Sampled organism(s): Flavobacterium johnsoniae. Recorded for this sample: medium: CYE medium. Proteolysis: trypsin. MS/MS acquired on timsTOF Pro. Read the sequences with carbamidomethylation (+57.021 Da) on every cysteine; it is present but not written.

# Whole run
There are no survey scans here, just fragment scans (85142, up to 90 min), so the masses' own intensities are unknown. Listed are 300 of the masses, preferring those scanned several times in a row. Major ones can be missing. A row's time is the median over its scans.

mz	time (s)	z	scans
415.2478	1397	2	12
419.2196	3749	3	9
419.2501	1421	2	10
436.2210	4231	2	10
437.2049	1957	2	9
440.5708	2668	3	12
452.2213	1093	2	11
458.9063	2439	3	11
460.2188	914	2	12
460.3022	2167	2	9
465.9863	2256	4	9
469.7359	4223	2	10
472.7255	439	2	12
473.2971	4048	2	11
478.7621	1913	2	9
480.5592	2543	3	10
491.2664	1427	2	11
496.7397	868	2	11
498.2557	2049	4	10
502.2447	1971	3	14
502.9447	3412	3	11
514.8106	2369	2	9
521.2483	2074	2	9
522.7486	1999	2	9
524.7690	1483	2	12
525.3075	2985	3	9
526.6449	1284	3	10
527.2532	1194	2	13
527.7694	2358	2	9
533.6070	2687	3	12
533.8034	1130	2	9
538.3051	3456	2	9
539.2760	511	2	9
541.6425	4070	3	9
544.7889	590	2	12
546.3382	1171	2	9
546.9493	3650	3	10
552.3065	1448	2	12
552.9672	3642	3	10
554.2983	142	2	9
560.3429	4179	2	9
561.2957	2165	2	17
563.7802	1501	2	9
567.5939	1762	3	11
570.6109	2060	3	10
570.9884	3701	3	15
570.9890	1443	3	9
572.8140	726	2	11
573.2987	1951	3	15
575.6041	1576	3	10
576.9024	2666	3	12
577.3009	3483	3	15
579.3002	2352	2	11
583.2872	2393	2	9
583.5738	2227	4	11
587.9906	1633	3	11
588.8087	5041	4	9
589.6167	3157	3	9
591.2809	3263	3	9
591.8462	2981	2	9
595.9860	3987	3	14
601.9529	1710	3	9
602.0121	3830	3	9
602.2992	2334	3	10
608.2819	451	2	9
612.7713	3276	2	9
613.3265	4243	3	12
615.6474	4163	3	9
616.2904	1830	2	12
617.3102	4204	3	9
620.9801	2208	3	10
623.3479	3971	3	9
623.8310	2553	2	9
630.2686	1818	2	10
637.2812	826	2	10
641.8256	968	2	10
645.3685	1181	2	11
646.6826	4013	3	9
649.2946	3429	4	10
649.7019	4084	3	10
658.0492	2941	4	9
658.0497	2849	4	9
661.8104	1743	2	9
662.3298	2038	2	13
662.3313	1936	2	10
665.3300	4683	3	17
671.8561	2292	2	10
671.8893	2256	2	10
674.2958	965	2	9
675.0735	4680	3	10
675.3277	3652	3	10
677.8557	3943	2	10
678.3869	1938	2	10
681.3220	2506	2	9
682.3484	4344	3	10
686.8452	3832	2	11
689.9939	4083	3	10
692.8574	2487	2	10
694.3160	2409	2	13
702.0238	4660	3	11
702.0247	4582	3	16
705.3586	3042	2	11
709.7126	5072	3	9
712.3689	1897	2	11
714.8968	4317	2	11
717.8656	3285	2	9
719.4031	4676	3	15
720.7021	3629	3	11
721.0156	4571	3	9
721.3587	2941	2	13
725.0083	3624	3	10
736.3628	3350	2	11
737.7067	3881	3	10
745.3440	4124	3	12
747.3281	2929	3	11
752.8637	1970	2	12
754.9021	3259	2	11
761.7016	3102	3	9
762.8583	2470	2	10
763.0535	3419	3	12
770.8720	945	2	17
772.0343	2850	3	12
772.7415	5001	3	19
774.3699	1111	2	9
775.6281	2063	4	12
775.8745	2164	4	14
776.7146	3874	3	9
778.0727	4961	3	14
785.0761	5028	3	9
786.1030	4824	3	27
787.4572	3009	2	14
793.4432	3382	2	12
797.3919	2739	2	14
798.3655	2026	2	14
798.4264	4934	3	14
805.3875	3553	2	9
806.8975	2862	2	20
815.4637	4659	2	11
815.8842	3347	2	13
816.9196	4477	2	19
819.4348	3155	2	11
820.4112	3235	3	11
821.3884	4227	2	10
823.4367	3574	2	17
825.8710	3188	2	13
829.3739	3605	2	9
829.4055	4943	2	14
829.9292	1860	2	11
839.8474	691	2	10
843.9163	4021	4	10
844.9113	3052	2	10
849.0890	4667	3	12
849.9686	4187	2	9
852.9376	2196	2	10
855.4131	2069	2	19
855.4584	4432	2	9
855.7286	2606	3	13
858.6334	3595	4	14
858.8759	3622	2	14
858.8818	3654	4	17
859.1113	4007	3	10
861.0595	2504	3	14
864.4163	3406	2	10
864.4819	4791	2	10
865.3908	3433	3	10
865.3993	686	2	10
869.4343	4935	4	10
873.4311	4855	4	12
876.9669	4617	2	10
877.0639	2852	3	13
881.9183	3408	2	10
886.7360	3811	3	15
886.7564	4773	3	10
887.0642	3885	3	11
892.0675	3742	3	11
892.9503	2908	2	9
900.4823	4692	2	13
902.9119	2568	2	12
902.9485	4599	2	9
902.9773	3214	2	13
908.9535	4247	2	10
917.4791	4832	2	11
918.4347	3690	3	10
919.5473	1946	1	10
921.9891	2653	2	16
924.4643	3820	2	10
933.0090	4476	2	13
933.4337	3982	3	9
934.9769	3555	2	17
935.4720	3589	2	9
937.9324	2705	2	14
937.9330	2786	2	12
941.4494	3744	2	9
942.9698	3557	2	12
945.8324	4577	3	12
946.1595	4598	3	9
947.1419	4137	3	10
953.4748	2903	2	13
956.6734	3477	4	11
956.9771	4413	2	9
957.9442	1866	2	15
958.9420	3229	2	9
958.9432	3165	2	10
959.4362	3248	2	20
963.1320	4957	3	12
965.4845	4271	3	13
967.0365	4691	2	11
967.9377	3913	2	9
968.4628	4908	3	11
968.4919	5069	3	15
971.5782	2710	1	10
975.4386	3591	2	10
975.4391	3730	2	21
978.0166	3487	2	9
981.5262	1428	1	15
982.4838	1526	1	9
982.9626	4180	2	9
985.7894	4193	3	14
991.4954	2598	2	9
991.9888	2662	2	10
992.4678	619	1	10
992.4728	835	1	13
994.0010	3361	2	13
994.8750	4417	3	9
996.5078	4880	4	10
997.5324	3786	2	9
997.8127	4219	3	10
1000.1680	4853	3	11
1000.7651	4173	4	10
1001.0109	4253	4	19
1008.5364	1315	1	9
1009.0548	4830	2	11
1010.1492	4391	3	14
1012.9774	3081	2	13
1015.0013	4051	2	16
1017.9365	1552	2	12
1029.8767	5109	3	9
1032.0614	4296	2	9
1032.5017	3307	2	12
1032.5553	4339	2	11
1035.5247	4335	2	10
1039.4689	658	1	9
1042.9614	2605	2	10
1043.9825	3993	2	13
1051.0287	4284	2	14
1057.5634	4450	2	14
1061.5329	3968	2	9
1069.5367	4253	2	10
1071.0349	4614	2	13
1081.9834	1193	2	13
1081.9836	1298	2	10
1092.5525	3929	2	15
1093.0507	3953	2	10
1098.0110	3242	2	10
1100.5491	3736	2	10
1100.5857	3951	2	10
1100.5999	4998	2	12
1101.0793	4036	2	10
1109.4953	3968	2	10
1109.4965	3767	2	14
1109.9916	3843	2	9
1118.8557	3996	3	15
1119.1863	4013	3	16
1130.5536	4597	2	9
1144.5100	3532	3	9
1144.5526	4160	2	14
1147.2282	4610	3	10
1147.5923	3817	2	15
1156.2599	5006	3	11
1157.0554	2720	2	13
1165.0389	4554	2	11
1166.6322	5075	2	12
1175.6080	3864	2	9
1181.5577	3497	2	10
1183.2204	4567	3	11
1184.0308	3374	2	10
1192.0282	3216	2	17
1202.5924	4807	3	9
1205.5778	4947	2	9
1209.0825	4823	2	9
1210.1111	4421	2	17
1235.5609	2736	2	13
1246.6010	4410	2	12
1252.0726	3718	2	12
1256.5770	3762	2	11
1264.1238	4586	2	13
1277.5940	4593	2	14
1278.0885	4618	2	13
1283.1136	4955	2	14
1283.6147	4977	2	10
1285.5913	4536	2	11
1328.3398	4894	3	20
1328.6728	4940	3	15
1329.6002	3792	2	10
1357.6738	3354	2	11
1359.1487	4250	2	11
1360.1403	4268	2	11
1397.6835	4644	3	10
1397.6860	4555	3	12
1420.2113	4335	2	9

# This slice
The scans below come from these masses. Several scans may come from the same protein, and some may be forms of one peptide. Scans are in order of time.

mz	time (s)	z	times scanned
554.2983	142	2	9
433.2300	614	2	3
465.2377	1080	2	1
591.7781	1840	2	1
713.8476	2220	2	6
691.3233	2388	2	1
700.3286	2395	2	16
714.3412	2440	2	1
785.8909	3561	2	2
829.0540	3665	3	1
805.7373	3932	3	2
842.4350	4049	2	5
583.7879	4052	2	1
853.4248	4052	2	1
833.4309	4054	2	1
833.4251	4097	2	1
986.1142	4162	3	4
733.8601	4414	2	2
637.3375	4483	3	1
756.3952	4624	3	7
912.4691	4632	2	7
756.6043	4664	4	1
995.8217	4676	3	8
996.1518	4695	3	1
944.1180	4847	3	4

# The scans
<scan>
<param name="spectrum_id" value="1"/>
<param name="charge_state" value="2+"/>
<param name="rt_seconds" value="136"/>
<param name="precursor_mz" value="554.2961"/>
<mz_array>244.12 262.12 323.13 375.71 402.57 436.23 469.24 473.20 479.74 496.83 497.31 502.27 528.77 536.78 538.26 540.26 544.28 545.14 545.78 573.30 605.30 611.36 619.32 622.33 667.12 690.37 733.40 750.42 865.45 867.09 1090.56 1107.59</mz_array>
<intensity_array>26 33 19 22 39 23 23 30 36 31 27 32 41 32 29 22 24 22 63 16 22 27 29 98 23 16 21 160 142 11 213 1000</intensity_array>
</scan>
Ranked matches:
1. NKDKSVNFR 99%
Source protein: SusC-like TonB-dependent receptor (Fjoh_0736, A5FLZ8)
Annotation:
y3: 436.23
y5: 622.33
y6: 750.42
y6++: 375.71
y7: 865.45
b5: 573.30
y5-NH3: 605.30
y6-NH3: 733.40
b4-NH3: 469.24
parent-NH3++: 545.78
parent: 1107.59

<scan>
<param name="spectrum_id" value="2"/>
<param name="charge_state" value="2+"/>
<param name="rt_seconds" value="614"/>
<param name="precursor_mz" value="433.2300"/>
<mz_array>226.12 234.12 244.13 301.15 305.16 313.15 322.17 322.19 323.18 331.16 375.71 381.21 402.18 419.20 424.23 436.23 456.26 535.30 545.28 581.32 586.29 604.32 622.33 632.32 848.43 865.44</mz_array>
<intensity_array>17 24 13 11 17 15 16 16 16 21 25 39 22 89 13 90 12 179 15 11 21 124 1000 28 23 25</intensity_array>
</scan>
Relative to scan 1, the neutral mass is about 242.13 Da lighter. The peaks in common include that scan's y3, y5 and y6++. Shifted by that mass: that scan's b5 to 331.16 (b3 here).
Ranked matches:
1. DKSVNFR 99%
Source protein: SusC-like TonB-dependent receptor (Fjoh_0736, A5FLZ8)
Annotation:
y2: 322.19
y3: 436.23
y4: 535.30
y5: 622.33
y6++: 375.71
b2: 244.13
b3: 331.16
y2-NH3: 305.16
y3-NH3: 419.20
y5-H2O: 604.32
b2-H2O: 226.12
b3-H2O: 313.15
parent-H2O++: 424.23

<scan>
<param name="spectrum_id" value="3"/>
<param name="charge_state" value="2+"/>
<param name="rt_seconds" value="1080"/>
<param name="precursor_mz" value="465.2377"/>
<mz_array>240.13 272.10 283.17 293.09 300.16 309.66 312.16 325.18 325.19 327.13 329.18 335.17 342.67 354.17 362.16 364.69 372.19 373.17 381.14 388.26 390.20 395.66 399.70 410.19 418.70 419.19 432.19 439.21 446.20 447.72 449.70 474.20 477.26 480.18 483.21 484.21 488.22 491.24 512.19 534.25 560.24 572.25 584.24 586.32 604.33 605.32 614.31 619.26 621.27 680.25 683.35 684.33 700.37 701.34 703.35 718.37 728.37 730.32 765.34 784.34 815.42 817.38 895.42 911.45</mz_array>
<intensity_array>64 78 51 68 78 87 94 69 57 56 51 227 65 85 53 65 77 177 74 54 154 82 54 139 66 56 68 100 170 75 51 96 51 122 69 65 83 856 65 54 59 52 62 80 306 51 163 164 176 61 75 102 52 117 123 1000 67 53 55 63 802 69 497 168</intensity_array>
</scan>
Ranked matches:
1. NPNLTNEK 99%
Source protein: SusC-like TonB-dependent receptor (Fjoh_0736, A5FLZ8)
Annotation:
y3: 390.20
y4: 491.24
y5: 604.33
y6: 718.37
y7: 815.42
y3-H2O: 372.19
y3-NH3: 373.17
y5-H2O: 586.32
y6-H2O: 700.37
y6-NH3: 701.34
y7-NH3++: 399.70
b7-H2O: 765.34
internal PNL: 325.19

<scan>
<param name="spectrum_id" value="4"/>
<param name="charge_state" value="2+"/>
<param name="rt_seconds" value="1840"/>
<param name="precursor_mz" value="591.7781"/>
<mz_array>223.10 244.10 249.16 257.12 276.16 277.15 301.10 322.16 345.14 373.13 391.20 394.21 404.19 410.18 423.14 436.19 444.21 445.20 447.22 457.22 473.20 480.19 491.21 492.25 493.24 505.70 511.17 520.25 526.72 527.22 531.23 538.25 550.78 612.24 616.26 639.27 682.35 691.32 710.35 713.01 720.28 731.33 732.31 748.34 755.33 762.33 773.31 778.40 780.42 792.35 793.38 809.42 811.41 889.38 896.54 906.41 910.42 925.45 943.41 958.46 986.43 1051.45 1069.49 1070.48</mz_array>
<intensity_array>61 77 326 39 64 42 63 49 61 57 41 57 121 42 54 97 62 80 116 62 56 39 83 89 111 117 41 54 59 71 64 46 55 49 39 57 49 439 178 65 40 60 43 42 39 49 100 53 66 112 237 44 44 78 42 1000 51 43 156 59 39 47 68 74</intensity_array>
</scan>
Ranked matches:
1. LYNTTWNDR 95%
Source protein: SusC-like TonB-dependent receptor (Fjoh_0736, A5FLZ8)
Annotation:
y3: 404.19
y5: 691.32
y6: 792.35
y7: 906.41
y8: 1069.49
b2: 277.15
b3: 391.20
b4: 492.25
y7-NH3: 889.38
y7-NH3++: 445.20
y8-H2O: 1051.45
y8-NH3++: 526.72
a2: 249.16
y8-NH3++ M+1: 527.22

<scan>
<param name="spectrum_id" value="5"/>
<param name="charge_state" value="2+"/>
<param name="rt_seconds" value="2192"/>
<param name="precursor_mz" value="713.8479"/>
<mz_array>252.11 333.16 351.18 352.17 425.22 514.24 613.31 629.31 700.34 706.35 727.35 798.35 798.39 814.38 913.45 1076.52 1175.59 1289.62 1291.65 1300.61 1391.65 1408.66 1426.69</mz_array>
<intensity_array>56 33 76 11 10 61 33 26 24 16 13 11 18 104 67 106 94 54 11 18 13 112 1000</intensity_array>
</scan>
Ranked matches:
1. HNVYVNAGFYSR 99%
Source protein: SusC-like TonB-dependent receptor (Fjoh_0736, A5FLZ8)
Annotation:
y3: 425.22
y5: 629.31
y6: 700.34
y7: 814.38
y8: 913.45
y9: 1076.52
y10: 1175.59
y11: 1289.62
b2: 252.11
b3: 351.18
b4: 514.24
b5: 613.31
b6: 727.35
b7: 798.39
b3-H2O: 333.16
parent: 1426.69

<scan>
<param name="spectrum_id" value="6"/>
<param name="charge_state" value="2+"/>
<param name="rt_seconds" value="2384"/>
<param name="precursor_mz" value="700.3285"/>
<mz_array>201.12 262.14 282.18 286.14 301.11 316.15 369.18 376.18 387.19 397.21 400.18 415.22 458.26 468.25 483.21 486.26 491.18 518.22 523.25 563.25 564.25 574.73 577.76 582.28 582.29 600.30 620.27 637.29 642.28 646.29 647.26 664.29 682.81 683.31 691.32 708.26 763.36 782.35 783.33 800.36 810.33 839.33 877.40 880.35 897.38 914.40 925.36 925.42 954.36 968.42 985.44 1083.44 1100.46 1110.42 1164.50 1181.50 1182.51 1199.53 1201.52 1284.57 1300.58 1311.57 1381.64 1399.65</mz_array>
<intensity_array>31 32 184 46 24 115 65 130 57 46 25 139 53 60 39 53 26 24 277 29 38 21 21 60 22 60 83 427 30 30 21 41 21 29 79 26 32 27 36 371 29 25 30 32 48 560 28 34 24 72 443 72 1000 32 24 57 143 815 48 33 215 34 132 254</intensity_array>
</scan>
Ranked matches:
1. VTVDANYNFNDK 99%
Source protein: SusC-like TonB-dependent receptor (Fjoh_0736, A5FLZ8)
Annotation:
y2: 262.14
y3: 376.18
y4: 523.25
y5: 637.29
y6: 800.36
y7: 914.40
y8: 985.44
y9: 1100.46
y10: 1199.53
y11: 1300.58
b2: 201.12
b4: 415.22
b5: 486.26
b6: 600.30
b7: 763.36
b8: 877.40
y5-NH3: 620.27
y6-H2O: 782.35
y6-NH3: 783.33
y7-NH3: 897.38
y8-NH3: 968.42
y9-NH3: 1083.44
y10-H2O: 1181.50
y10-NH3: 1182.51
y11-NH3++: 642.28
b3-H2O: 282.18
b4-H2O: 397.21
b5-H2O: 468.25
b6-H2O: 582.29
a5: 458.26
parent-H2O++: 691.32
parent: 1399.65
internal VDA: 286.14
internal DAN: 301.11
internal TVD: 316.15
internal TVDA: 387.19
internal VDAN: 400.18

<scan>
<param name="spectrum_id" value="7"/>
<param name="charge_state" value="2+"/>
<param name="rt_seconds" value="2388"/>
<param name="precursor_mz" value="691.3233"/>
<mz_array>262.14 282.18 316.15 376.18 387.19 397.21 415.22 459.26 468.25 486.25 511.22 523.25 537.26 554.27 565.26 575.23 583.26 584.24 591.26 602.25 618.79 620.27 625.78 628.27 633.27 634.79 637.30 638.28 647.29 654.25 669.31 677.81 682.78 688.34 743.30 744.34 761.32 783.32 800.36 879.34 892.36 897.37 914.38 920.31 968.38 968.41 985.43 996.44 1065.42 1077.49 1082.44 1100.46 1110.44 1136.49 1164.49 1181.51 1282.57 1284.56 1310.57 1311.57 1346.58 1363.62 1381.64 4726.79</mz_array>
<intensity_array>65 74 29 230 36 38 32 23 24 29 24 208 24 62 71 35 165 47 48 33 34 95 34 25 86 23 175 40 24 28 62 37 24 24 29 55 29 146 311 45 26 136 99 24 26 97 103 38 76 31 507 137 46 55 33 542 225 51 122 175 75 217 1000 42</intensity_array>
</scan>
Compared with scan 6, this peptide measures about 18.01 Da lighter. Shared peaks include that scan's y2, y3, y4, y5, y6, y7 and y8. Moved by the same mass: scan 6's b4 to 397.21, b5 to 468.25, y9 to 1082.44, y10 to 1181.51, y11 to 1282.57.
Ranked matches:
1. VTVD(-18.01)ANYNFNDK 90%
Source protein: SusC-like TonB-dependent receptor (Fjoh_0736, A5FLZ8)
Annotation:
y2: 262.14
y3: 376.18
y4: 523.25
y5: 637.30
y6: 800.36
y7: 914.38
y8: 985.43
y9: 1082.44
y10: 1181.51
y10++: 591.26
y11: 1282.57
b4: 397.21
b5: 468.25
y5-NH3: 620.27
y6-NH3: 783.32
y7-NH3: 897.37
y8-NH3: 968.41
y9-NH3: 1065.42
y10-NH3: 1164.49
y11-NH3++: 633.27
b3-H2O: 282.18
b6-NH3: 565.26
parent: 1381.64

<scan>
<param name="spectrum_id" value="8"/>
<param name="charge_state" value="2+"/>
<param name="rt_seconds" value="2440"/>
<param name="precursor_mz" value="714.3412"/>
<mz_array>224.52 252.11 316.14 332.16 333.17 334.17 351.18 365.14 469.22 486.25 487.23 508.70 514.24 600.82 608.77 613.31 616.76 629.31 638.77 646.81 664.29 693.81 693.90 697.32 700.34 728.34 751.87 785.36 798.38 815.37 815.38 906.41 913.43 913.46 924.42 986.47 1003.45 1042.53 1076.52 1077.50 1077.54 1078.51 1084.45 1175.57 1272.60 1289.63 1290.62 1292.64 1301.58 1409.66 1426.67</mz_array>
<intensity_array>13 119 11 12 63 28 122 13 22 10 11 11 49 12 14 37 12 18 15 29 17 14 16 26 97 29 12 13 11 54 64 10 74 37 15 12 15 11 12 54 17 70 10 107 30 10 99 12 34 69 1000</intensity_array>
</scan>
Compared with scan 5, this peptide measures about 0.99 Da heavier. Recurring here: that scan's b2, b3, b4, b5, y5 and y6. Shifted by that mass: scan 5's b6 to 728.34, y7 to 815.37, y9 to 1077.50, y11 to 1290.62.
Ranked matches:
1. HNVYVN(+0.98)AGFYSR 98%
Source protein: SusC-like TonB-dependent receptor (Fjoh_0736, A5FLZ8)
Annotation:
y5: 629.31
y6: 700.34
y7: 815.37
y9: 1077.50
y11: 1290.62
b2: 252.11
b3: 351.18
b4: 514.24
b5: 613.31
b6: 728.34
b9: 1003.45
y11-H2O: 1272.60
b3-H2O: 333.17
a4: 486.25
y9 M+1: 1078.51

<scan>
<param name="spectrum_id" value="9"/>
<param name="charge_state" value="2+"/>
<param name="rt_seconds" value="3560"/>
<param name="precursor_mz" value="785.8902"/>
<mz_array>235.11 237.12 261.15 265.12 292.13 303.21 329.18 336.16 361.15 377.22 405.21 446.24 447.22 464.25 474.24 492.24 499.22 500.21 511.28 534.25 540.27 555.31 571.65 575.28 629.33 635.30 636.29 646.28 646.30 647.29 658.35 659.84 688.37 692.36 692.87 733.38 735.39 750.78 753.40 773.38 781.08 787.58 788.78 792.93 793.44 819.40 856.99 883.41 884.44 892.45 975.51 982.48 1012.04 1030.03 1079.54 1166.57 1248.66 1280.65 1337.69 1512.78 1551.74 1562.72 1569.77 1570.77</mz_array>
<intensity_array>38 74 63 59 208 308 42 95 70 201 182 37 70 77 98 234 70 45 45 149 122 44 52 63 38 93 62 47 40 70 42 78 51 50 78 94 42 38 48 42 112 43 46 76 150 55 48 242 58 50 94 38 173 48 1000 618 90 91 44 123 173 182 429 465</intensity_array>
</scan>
Ranked matches:
1. YAGLSPVTFTSADNK 99%
Source protein: SusC-like TonB-dependent receptor (Fjoh_0736, A5FLZ8)
Annotation:
y2: 261.15
y4: 447.22
y5: 534.25
y6: 635.30
y8: 883.41
y9: 982.48
y10: 1079.54
y10++: 540.27
y11: 1166.57
b2: 235.11
b3: 292.13
b4: 405.21
b5: 492.24
b7: 688.37
y11-NH3++: 575.28
y13-H2O++: 659.84
b5-H2O: 474.24
a4: 377.22
a5: 464.25
parent: 1570.77
internal AGLS: 329.18
internal FTS: 336.16

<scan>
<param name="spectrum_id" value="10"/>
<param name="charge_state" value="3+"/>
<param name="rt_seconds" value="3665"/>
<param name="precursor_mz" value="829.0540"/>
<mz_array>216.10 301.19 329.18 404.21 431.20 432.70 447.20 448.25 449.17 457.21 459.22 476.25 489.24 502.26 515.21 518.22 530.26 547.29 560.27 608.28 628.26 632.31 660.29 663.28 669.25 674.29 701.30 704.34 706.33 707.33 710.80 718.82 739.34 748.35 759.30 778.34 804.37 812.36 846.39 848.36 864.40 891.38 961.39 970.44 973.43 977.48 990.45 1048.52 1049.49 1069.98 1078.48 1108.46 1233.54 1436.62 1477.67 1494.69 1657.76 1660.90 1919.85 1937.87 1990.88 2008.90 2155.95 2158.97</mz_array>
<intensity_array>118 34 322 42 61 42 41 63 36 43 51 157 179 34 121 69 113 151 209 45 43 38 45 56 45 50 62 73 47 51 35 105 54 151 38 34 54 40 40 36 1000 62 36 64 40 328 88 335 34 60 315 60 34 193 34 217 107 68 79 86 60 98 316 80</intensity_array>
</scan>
Ranked matches:
1. TNIFADDNVSSSNAALGTYASN(-17.03)NR 20%
2. TNIFADDNVSSSNAALGTYASNN(-17.03)R 20%
3. none of these 60%
Source protein: SusC-like TonB-dependent receptor (Fjoh_0736, A5FLZ8), if the peptide is right
Annotation (best match):
y10: 1049.49
y15++: 748.35
b2: 216.10
b3: 329.18
b4: 476.25
b5: 547.29
b8: 891.38
b9: 990.45
b14: 1436.62
y8-NH3: 848.36
y15-H2O: 1477.67
y15-H2O++: 739.34
y17-NH3++: 846.39
y19-NH3++: 961.39
y21-H2O++: 1069.98
b4-NH3: 459.22
b5-NH3: 530.26
b9-NH3: 973.43
b12-H2O: 1233.54
a3: 301.19
a4: 448.25
internal FADD: 449.17

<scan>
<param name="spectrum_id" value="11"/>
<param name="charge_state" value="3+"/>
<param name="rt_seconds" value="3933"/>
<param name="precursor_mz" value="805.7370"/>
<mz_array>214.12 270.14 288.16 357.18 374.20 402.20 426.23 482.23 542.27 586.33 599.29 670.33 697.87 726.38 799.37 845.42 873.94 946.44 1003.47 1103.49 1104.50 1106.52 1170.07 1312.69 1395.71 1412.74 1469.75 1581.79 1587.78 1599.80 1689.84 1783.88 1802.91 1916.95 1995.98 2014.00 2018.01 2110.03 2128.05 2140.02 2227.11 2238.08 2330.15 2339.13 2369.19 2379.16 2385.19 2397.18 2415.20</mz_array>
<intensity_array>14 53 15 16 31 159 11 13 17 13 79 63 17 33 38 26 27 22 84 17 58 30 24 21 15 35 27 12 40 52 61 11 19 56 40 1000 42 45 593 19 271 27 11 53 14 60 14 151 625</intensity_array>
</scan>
Ranked matches:
1. STVNPNLTNEKITGFEAGYGFR 99%
Source protein: SusC-like TonB-dependent receptor (Fjoh_0736, A5FLZ8)
Annotation:
y4: 542.27
y5: 599.29
y6: 670.33
y7: 799.37
y8: 946.44
y9: 1003.47
y10: 1104.50
y15: 1689.84
y15++: 845.42
y16: 1802.91
y17: 1916.95
y18: 2014.00
y19: 2128.05
y20: 2227.11
b3: 288.16
b4: 402.20
b7: 726.38
b13: 1412.74
b14: 1469.75
y18-H2O: 1995.98
y19-H2O: 2110.03
b3-H2O: 270.14
b5-NH3: 482.23
b13-NH3: 1395.71
b13-H2O++: 697.87
b15-NH3: 1599.80
a4: 374.20
parent: 2415.20
internal VN: 214.12
internal PNLT: 426.23

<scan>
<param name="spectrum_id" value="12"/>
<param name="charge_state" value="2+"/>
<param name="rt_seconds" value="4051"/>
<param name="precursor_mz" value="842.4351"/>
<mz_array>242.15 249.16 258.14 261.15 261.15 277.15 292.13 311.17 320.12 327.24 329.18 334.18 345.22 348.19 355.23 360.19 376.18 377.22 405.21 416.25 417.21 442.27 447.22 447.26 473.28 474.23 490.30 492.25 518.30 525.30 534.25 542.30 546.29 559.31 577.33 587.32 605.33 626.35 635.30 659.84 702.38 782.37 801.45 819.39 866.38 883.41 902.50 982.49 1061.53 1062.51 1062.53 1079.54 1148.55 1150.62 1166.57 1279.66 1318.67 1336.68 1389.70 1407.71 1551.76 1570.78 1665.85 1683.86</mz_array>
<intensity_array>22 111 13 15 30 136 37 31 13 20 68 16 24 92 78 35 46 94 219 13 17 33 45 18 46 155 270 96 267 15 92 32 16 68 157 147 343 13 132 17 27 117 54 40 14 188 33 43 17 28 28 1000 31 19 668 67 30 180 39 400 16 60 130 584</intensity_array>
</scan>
Compared with scan 9, the neutral mass is about 113.09 Da heavier. The peaks in common include scan 9's y2, y4, y5, y6, y8, y9, y10 and y11. Moved by the same mass: scan 9's b2 to 348.19 (b3 here), b3 to 405.21 (b4 here), b4 to 518.30 (b5 here), b5 to 605.33 (b6 here), b7 to 801.45 (b8 here).
Ranked matches:
1. LYAGLSPVTFTSADNK 99%
Source protein: SusC-like TonB-dependent receptor (Fjoh_0736, A5FLZ8)
Annotation:
y2: 261.15
y3: 376.18
y4: 447.22
y5: 534.25
y6: 635.30
y7: 782.37
y8: 883.41
y9: 982.49
y10: 1079.54
y11: 1166.57
y12: 1279.66
y13: 1336.68
y14: 1407.71
y15: 1570.78
b2: 277.15
b3: 348.19
b4: 405.21
b5: 518.30
b6: 605.33
b7: 702.38
b8: 801.45
b9: 902.50
b11: 1150.62
y8-NH3: 866.38
y10-H2O: 1061.53
y10-NH3: 1062.51
y11-H2O: 1148.55
y13-H2O: 1318.67
y13-H2O++: 659.84
y14-H2O: 1389.70
b6-H2O: 587.32
a2: 249.16
a4: 377.22
a5: 490.30
a6: 577.33
parent: 1683.86
internal AGL: 242.15
internal GLS: 258.14
internal YAG: 292.13
internal AGLS: 329.18
internal PVTFT: 546.29

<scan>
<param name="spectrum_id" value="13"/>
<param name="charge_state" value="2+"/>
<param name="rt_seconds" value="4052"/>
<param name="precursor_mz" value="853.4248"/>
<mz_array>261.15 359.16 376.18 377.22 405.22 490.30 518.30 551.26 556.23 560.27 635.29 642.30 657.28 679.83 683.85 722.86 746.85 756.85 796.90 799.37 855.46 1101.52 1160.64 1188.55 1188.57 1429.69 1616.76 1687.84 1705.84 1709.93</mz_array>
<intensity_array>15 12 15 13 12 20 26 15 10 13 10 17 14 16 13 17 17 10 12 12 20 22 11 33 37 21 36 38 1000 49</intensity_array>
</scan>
Ranked matches:
1. LYAGLSPVTFTSADNK plus a sodium ion in place of a proton (+21.982 Da), site not determined 40%
2. none of these 60%
Source protein: SusC-like TonB-dependent receptor (Fjoh_0736, A5FLZ8), if the peptide is right
Annotation:
y2: 261.15
y5: 556.23
y6: 657.28
y10: 1101.52
y10++: 551.26
y11: 1188.55
y13++: 679.83
y14: 1429.69
b4: 405.22
b5: 518.30
a4: 377.22
a5: 490.30
parent: 1705.84

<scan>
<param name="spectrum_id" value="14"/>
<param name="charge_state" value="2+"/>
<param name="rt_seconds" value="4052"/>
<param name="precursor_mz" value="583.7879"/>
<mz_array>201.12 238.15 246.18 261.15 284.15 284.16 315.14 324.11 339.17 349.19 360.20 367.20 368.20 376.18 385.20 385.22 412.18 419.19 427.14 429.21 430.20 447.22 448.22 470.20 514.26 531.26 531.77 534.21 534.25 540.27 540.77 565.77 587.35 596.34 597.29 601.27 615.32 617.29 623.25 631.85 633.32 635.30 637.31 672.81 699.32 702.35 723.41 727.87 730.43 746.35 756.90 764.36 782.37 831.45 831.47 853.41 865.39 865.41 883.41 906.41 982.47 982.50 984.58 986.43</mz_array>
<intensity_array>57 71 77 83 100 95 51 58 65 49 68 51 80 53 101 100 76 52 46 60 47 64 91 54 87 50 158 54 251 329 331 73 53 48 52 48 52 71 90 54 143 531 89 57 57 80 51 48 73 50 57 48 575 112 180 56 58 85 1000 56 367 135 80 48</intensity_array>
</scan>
Against scan 9, this peptide measures about 404.20 Da lighter. Recurring here: that scan's y2, y4, y5, y6, y8, y9 and y10++. Moved by the same mass: scan 9's b7 to 284.16 (b3 here).
Ranked matches:
1. SPVTFTSADNK 99%
Source protein: SusC-like TonB-dependent receptor (Fjoh_0736, A5FLZ8)
Annotation:
y2: 261.15
y3: 376.18
y4: 447.22
y5: 534.25
y6: 635.30
y7: 782.37
y8: 883.41
y9: 982.47
y10++: 540.27
b3: 284.16
b4: 385.20
b6: 633.32
b9: 906.41
y4-H2O: 429.21
y4-NH3: 430.20
y6-H2O: 617.29
y7-H2O: 764.36
y8-H2O: 865.41
y10-H2O++: 531.26
b4-H2O: 367.20
b5-H2O: 514.26
b6-H2O: 615.32
b7-H2O: 702.35
internal VT: 201.12
y10++ M+1: 540.77

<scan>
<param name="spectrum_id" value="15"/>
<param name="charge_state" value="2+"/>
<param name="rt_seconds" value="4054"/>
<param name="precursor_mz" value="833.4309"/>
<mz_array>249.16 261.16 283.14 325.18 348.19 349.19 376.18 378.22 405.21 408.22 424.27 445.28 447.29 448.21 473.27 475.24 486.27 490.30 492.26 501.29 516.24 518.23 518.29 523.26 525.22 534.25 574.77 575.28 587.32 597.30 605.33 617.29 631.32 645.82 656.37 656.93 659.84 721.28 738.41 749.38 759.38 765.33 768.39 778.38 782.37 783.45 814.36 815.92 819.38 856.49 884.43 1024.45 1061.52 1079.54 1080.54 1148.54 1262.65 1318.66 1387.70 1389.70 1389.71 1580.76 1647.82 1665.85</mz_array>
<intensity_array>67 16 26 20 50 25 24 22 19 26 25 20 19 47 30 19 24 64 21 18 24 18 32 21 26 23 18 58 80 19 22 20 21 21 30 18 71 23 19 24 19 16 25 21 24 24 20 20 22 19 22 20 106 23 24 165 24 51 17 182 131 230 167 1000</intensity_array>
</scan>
Compared with scan 12, the neutral mass is about 18.01 Da lighter. Shared peaks include scan 12's b3, b4, b5, b6, y2, y3, y5 and y7. Moved by the same mass: scan 12's y10 to 1061.52, y11 to 1148.54, y13 to 1318.66, y14 to 1389.70.
Ranked matches:
1. LYAGLSPVT(-18.01)FTSADNK 70%
2. LYAGLSPVTFT(-18.01)SADNK 5%
3. LYAGLS(-18.01)PVTFTSADNK 5%
4. none of these 20%
Source protein: SusC-like TonB-dependent receptor (Fjoh_0736, A5FLZ8)
Annotation (best match):
y2: 261.16
y3: 376.18
y5: 534.25
y7: 782.37
y10: 1061.52
y11: 1148.54
y12++: 631.32
y13: 1318.66
y13++: 659.84
y14: 1389.70
b3: 348.19
b4: 405.21
b5: 518.29
b6: 605.33
y5-H2O: 516.24
y6-H2O: 617.29
y7-NH3: 765.33
b6-H2O: 587.32
b8-H2O: 783.45
b14-H2O: 1387.70
a2: 249.16
a5: 490.30
parent: 1665.85

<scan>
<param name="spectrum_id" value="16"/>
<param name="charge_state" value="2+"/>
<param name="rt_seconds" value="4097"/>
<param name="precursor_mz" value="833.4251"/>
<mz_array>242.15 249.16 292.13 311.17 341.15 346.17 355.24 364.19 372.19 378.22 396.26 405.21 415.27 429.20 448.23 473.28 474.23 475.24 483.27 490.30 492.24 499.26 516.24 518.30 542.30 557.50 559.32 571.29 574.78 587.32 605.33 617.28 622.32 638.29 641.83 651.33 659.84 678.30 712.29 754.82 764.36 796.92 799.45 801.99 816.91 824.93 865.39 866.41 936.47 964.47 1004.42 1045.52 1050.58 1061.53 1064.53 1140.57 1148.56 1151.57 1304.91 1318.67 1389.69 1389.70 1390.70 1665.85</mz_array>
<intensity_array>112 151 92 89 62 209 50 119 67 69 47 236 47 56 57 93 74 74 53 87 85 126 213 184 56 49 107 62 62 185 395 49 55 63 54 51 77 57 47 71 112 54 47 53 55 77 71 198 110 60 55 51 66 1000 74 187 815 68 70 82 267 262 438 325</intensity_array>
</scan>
Compared with scan 12, the neutral mass is about 18.02 Da lighter. Shared peaks include scan 12's b4, b5 and b6. Shifted by that mass: that scan's y5 to 516.24, y7 to 764.36, y9 to 964.47, y10 to 1061.53, y11 to 1148.56.
Ranked matches:
1. LYAGLSPVTFTSAD(-18.01)NK 65%
2. LYAGLSPVTFTS(-18.01)ADNK 20%
3. none of these 15%
Source protein: SusC-like TonB-dependent receptor (Fjoh_0736, A5FLZ8)
Annotation (best match):
y5: 516.24
y7: 764.36
y9: 964.47
y10: 1061.53
y11: 1148.56
y11++: 574.78
y13: 1318.67
y13++: 659.84
y14: 1389.70
b4: 405.21
b5: 518.30
b6: 605.33
y3-NH3: 341.15
y12-H2O++: 622.32
b6-H2O: 587.32
a2: 249.16
a5: 490.30
parent: 1665.85
internal AGL: 242.15
internal YAG: 292.13
y14 M+1: 1390.70

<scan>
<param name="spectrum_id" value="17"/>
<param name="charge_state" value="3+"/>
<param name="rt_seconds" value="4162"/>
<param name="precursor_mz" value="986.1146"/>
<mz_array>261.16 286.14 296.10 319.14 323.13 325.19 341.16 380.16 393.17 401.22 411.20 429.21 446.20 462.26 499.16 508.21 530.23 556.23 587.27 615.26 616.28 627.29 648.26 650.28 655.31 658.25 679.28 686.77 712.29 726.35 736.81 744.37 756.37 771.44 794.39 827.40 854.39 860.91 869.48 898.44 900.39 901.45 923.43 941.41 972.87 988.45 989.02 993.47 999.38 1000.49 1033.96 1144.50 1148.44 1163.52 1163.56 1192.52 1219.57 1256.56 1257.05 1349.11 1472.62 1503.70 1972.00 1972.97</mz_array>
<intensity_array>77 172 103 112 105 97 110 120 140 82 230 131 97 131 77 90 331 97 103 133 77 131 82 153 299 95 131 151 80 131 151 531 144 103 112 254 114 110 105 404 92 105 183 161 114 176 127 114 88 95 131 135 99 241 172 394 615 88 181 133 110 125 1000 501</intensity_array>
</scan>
Ranked matches:
1. GNASVN(+0.98)AYYQADNTPVAGYTAATVYMDK 80%
2. none of these 20%
Source protein: SusC-like TonB-dependent receptor (Fjoh_0736, A5FLZ8), if the peptide is right
Annotation:
y4: 556.23
y5: 655.31
y6: 756.37
y7: 827.40
y8: 898.44
y11: 1219.57
y15++: 794.39
b5: 429.21
b7: 615.26
b9: 941.41
y17-NH3++: 900.39
y25-NH3++: 1349.11
b5-H2O: 411.20
a5: 401.22
internal VN(+0.98)A: 286.14
internal PVAG: 325.19

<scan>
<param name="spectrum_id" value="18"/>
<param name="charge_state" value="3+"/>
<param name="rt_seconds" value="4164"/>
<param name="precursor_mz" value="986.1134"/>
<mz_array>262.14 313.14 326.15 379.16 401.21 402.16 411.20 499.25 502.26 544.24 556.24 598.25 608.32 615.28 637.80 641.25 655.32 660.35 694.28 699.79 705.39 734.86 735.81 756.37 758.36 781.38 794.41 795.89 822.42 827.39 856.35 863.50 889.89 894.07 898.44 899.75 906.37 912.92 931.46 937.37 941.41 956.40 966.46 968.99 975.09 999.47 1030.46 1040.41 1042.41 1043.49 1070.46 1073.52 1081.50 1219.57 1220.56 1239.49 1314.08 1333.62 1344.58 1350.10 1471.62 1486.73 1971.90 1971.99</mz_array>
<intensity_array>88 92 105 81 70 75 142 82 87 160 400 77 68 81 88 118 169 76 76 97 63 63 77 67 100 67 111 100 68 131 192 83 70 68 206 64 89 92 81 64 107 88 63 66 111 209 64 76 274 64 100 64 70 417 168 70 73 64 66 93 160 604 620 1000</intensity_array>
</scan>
Ranked matches:
1. GNASVN(+0.98)AYYQADNTPVAGYTAATVYMDK 85%
2. GN(+0.98)ASVNAYYQADNTPVAGYTAATVYMDK 5%
Source protein: SusC-like TonB-dependent receptor (Fjoh_0736, A5FLZ8)
Annotation (best match):
y2: 262.14
y4: 556.24
y5: 655.32
y6: 756.37
y7: 827.39
y8: 898.44
y9: 999.47
y11: 1219.57
y14: 1486.73
y24++: 1314.08
b6: 544.24
b7: 615.28
b9: 941.41
y14-H2O++: 734.86
y20-NH3++: 1081.50
b5-H2O: 411.20
b7-NH3: 598.25
internal ADNT: 402.16

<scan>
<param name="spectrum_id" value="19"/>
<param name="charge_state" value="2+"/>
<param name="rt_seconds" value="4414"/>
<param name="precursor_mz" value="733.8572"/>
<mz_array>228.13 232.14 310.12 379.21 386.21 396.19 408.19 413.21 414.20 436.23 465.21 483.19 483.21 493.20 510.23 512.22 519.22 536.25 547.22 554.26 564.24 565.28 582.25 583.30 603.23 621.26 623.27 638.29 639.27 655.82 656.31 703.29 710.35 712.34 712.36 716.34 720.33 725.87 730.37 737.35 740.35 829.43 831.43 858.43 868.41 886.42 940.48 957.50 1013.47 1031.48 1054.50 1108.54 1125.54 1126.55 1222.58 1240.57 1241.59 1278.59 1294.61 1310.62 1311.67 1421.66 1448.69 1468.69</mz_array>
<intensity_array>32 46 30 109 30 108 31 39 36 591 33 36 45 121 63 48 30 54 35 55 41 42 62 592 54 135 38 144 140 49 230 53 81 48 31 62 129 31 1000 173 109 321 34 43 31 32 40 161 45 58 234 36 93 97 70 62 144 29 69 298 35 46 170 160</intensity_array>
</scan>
Ranked matches:
1. GVAD(-18.01)ANQVFFGFGR 90%
Source protein: SusC-like TonB-dependent receptor (Fjoh_0736, A5FLZ8)
Annotation:
y2: 232.14
y3: 379.21
y4: 436.23
y5: 583.30
y6: 730.37
y7: 829.43
y8: 957.50
y12: 1310.62
y12++: 655.82
b3: 228.13
b5: 396.19
b6: 510.23
b7: 638.29
b8: 737.35
b10: 1031.48
y8-NH3: 940.48
y9-NH3: 1054.50
y10-NH3: 1125.54
y11-NH3: 1222.58
b6-NH3: 493.20
b7-NH3: 621.26
b8-NH3: 720.33
b10-H2O: 1013.47
internal ANQV: 413.21
y10-NH3 M+1: 1126.55

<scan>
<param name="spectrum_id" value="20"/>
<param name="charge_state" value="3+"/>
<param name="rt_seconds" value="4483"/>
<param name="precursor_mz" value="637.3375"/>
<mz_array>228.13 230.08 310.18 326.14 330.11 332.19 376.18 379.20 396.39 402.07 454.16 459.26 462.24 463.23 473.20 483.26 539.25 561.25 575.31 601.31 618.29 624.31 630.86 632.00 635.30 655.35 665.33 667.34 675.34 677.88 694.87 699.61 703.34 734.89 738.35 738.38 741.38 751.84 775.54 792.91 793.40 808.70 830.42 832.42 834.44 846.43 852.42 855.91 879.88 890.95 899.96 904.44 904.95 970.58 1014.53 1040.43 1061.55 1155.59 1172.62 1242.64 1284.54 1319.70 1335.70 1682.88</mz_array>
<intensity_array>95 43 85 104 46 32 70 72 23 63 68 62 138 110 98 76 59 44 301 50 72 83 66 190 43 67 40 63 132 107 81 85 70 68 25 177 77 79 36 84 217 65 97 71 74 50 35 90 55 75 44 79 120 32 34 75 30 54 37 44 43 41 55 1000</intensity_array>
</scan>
Ranked matches:
1. LNVN(+0.98)NLFDKIYIAESR 45%
2. LNVNN(+0.98)LFDKIYIAESR 15%
3. LN(+0.98)VNNLFDKIYIAESR 10%
4. none of these 30%
Source protein: SusC-like TonB-dependent receptor (Fjoh_0736, A5FLZ8), if the peptide is right
Annotation (best match):
y4: 462.24
y5: 575.31
y6: 738.38
y11++: 677.88
y12++: 734.89
y14: 1682.88
b2: 228.13
b10: 1172.62
b11: 1335.70
y7-NH3: 834.44
b3-NH3: 310.18
b5-NH3: 539.25
b10-NH3: 1155.59

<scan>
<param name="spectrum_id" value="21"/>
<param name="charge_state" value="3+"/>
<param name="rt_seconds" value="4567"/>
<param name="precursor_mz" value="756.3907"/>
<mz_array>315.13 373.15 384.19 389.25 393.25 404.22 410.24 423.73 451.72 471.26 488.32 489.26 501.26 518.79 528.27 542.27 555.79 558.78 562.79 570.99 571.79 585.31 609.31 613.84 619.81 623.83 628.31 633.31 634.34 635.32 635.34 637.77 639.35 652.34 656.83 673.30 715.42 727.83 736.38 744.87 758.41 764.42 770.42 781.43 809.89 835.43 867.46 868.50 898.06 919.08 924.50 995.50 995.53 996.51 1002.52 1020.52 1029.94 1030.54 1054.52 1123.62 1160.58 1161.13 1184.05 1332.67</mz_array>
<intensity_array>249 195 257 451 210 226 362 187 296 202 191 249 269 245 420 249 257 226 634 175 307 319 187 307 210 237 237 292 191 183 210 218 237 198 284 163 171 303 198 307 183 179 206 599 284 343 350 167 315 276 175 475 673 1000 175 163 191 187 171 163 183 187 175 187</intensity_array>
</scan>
Ranked matches:
1. VKVGDAAQMTASLGASYEVLTR 90%
Source protein: SusC-like TonB-dependent receptor (Fjoh_0736, A5FLZ8)
Annotation:
y3: 389.25
y4: 488.32
y7: 867.46
y9: 995.53
y20++: 1020.52
b10++: 501.26
b20++: 996.51
y9-H2O++: 489.26
b11-H2O: 1054.52
b11-NH3++: 528.27
b12-NH3++: 571.79
b13-NH3++: 628.31
b14-NH3++: 656.83

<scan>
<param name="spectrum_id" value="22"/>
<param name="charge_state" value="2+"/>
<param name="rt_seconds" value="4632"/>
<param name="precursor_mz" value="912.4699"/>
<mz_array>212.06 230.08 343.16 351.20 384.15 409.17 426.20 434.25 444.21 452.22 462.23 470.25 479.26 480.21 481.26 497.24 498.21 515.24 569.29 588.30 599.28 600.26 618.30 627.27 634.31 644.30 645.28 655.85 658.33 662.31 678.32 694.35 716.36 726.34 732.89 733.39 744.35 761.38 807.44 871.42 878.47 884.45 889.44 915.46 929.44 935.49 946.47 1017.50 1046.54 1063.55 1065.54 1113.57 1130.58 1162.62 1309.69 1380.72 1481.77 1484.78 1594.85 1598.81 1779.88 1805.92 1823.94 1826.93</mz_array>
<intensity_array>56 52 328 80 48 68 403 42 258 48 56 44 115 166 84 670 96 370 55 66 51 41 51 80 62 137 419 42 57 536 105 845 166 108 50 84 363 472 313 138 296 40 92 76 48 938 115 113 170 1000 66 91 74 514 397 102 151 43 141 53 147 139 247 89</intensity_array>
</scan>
Ranked matches:
1. DNLTAFVQGAISQQGFK 60%
2. NDLTAFVQGAISQQGFK 40%
Source protein: SusC-like TonB-dependent receptor (Fjoh_0736, A5FLZ8), if the peptide is right
Annotation (best match):
y3: 351.20
y4: 479.26
y6: 694.35
y7: 807.44
y8: 878.47
y9: 935.49
y10: 1063.55
y11: 1162.62
y12: 1309.69
y13: 1380.72
y14: 1481.77
y15: 1594.85
b2: 230.08
b3: 343.16
b4: 444.21
b5: 515.24
b6: 662.31
b7: 761.38
b8: 889.44
b9: 946.47
b10: 1017.50
b11: 1130.58
y4-NH3: 462.23
y10-NH3: 1046.54
b4-H2O: 426.20
b5-H2O: 497.24
b6-H2O: 644.30
b6-NH3: 645.28
b7-NH3: 744.35
b9-NH3: 929.44
b11-NH3: 1113.57
a6: 634.31
a7: 733.39
parent: 1823.94

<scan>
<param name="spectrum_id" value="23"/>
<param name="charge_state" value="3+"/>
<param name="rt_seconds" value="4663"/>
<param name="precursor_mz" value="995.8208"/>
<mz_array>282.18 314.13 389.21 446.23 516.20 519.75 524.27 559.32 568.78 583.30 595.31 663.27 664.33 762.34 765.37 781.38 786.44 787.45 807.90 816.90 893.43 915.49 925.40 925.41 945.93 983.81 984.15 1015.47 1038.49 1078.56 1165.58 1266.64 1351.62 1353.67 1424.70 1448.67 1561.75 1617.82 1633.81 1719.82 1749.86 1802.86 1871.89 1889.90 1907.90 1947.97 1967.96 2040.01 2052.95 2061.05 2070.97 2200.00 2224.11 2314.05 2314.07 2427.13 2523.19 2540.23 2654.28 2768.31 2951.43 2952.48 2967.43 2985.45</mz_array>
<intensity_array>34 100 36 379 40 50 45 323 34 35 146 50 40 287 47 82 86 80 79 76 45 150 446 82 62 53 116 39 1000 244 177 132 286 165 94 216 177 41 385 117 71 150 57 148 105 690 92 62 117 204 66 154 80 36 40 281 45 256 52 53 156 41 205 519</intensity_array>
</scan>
Ranked matches:
1. REDDFVYLPTDPLASTSYENILGGNAK 99%
Source protein: SusC-like TonB-dependent receptor (Fjoh_0736, A5FLZ8)
Annotation:
y4: 389.21
y5: 446.23
y6: 559.32
y8: 786.44
y9: 915.49
y10: 1078.56
y11: 1165.58
y11++: 583.30
y12: 1266.64
y13: 1353.67
y14: 1424.70
y17: 1749.86
y19: 1947.97
y20: 2061.05
y21: 2224.11
b4: 516.20
b5: 663.27
b6: 762.34
b7: 925.40
b8: 1038.49
b8++: 519.75
b11: 1351.62
b12: 1448.67
b13: 1561.75
b13++: 781.38
b14++: 816.90
b15: 1719.82
b17: 1907.90
b18: 2070.97
b19: 2200.00
b20: 2314.05
b21: 2427.13
b22: 2540.23
b24: 2654.28
b25: 2768.31
y16-NH3: 1617.82
b14-H2O++: 807.90
b16-H2O: 1802.86
b17-H2O: 1889.90
b18-H2O: 2052.95
b22-NH3: 2523.19
parent: 2985.45
internal PLA: 282.18
internal PTD: 314.13
internal PTDPL: 524.27
internal PTDPLA: 595.31

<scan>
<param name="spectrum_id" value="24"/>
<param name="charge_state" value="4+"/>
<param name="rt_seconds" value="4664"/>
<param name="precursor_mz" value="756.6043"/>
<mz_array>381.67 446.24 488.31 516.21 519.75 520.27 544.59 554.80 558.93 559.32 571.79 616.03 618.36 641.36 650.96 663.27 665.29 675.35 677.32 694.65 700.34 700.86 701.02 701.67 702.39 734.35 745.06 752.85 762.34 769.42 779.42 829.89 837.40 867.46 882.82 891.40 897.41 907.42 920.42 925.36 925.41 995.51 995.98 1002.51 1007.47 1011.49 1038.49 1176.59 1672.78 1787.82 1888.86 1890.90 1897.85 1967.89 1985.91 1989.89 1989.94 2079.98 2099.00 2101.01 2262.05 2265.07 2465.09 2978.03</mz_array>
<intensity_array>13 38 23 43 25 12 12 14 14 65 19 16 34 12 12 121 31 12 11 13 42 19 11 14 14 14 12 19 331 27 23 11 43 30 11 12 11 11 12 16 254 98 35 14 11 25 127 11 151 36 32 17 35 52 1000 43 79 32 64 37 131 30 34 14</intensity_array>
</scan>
Ranked matches:
1. REDDFVYLPTDPLASTSYENILGGNAK and a calcium ion in place of two protons (+37.947 Da), position not fixed by the fragments 40%
2. none of these 60%
Source protein: SusC-like TonB-dependent receptor (Fjoh_0736, A5FLZ8), if the peptide is right
Annotation:
y5: 446.24
y6: 559.32
y16: 1672.78
y17: 1787.82
y18: 1888.86
y19: 1985.91
y20: 2099.00
y21: 2262.05
b4: 516.21
b5: 663.27
b6: 762.34
b7: 925.41
b8: 1038.49
b8++: 519.75
b21: 2465.09
y8-NH3: 769.42
y19-H2O: 1967.89
b17-NH3: 1890.90
a6: 734.35
a7: 897.41

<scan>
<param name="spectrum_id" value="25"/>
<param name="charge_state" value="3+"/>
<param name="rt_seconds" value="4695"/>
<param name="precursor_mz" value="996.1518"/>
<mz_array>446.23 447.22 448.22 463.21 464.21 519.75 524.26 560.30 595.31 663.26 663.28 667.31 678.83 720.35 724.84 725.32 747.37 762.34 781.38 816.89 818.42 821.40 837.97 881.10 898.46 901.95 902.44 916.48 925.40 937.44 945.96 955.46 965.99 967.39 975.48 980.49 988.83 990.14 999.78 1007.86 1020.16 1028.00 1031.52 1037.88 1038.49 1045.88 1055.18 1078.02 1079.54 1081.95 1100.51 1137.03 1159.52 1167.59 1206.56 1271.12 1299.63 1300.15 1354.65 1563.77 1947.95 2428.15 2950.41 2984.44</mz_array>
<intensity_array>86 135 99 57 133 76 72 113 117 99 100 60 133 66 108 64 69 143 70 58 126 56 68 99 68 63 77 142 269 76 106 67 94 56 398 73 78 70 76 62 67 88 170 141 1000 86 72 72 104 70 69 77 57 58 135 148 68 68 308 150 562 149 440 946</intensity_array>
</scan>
Against scan 23, this peptide measures about 0.99 Da heavier. Shared peaks include that scan's b5, b6, b7, b8, b8++, b13++ and b14++. Moved by the same mass: that scan's y6 to 560.30, y9 to 916.48, y10 to 1079.54, y13 to 1354.65.
Ranked matches:
1. REDDFVYLPTDPLASTSYENILGGN(+0.98)AK 85%
2. REDDFVYLPTDPLASTSYEN(+0.98)ILGGNAK 5%
Source protein: SusC-like TonB-dependent receptor (Fjoh_0736, A5FLZ8)
Annotation (best match):
y6: 560.30
y9: 916.48
y10: 1079.54
y13: 1354.65
y16++: 818.42
y20++: 1031.52
b5: 663.28
b6: 762.34
b7: 925.40
b7++: 463.21
b8: 1038.49
b8++: 519.75
b12++: 724.84
b13++: 781.38
b14++: 816.89
b19++: 1100.51
y9-H2O: 898.46
b11-H2O++: 667.31
parent-H2O+++: 990.14
internal PTDPLA: 595.31

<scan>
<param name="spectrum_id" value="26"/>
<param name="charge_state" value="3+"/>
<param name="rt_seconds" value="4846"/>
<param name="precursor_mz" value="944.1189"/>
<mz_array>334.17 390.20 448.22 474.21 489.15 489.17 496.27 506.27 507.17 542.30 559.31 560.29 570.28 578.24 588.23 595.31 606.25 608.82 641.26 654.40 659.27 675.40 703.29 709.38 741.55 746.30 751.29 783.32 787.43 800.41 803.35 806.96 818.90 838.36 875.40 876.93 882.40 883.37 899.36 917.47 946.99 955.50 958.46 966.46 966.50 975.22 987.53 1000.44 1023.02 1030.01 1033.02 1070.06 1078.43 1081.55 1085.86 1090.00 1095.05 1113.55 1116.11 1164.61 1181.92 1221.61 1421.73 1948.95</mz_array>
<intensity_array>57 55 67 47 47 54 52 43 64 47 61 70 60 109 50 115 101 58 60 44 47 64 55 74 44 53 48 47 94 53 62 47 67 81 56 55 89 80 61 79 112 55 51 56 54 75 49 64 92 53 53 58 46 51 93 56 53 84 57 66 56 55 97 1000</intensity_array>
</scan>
Ranked matches: none found

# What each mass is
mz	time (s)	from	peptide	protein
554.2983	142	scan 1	NKDKSVNFR	SusC-like TonB-dependent receptor (A5FLZ8)
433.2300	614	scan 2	DKSVNFR	SusC-like TonB-dependent receptor (A5FLZ8)
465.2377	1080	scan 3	NPNLTNEK	SusC-like TonB-dependent receptor (A5FLZ8)
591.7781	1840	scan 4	LYNTTWNDR	SusC-like TonB-dependent receptor (A5FLZ8)
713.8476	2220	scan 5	HNVYVNAGFYSR	SusC-like TonB-dependent receptor (A5FLZ8)
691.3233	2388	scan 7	VTVD(-18.01)ANYNFNDK	SusC-like TonB-dependent receptor (A5FLZ8)
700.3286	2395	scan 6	VTVDANYNFNDK	SusC-like TonB-dependent receptor (A5FLZ8)
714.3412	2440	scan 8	HNVYVN(+0.98)AGFYSR	SusC-like TonB-dependent receptor (A5FLZ8)
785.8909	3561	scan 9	YAGLSPVTFTSADNK	SusC-like TonB-dependent receptor (A5FLZ8)
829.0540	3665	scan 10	TNIFADDNVSSSNAALGTYASN(-17.03)NR (only a guess)	SusC-like TonB-dependent receptor (A5FLZ8), if the peptide is right
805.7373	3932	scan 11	STVNPNLTNEKITGFEAGYGFR	SusC-like TonB-dependent receptor (A5FLZ8)
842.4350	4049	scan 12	LYAGLSPVTFTSADNK	SusC-like TonB-dependent receptor (A5FLZ8)
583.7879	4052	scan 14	SPVTFTSADNK	SusC-like TonB-dependent receptor (A5FLZ8)
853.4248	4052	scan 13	LYAGLSPVTFTSADNK and a sodium ion in place of a proton (+21.982 Da), position not fixed by the fragments (only a guess)	SusC-like TonB-dependent receptor (A5FLZ8), if the peptide is right
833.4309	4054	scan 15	LYAGLSPVT(-18.01)FTSADNK (site uncertain)	SusC-like TonB-dependent receptor (A5FLZ8)
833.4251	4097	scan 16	LYAGLSPVTFTSAD(-18.01)NK (site uncertain)	SusC-like TonB-dependent receptor (A5FLZ8)
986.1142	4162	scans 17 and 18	GNASVN(+0.98)AYYQADNTPVAGYTAATVYMDK (site uncertain)	SusC-like TonB-dependent receptor (A5FLZ8)
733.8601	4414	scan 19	GVAD(-18.01)ANQVFFGFGR	SusC-like TonB-dependent receptor (A5FLZ8)
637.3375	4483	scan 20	LNVN(+0.98)NLFDKIYIAESR (only a guess)	SusC-like TonB-dependent receptor (A5FLZ8), if the peptide is right
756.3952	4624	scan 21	VKVGDAAQMTASLGASYEVLTR	SusC-like TonB-dependent receptor (A5FLZ8)
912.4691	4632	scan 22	DNLTAFVQGAISQQGFK (uncertain)	SusC-like TonB-dependent receptor (A5FLZ8), if the peptide is right
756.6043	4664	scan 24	REDDFVYLPTDPLASTSYENILGGNAK plus a calcium ion in place of two protons (+37.947 Da), site not determined (only a guess)	SusC-like TonB-dependent receptor (A5FLZ8), if the peptide is right
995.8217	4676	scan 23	REDDFVYLPTDPLASTSYENILGGNAK	SusC-like TonB-dependent receptor (A5FLZ8)
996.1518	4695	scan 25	REDDFVYLPTDPLASTSYENILGGN(+0.98)AK (site uncertain)	SusC-like TonB-dependent receptor (A5FLZ8)
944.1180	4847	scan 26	no label	-

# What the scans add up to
- Scans 1, 2, 3, 4, 5, 6, 7, 8, 9, 11, 12, 14, 15, 16, 18, 19, 21, 23 and 25: 14 peptides of SusC-like TonB-dependent receptor (Fjoh_0736, A5FLZ8). These scans cover residues 607-633, 644-655, 668-689, 699-707, 766-843, 867-875 and 919-932 of its 942 residues. Scans 10, 13, 17, 20, 22 and 24 may belong here too.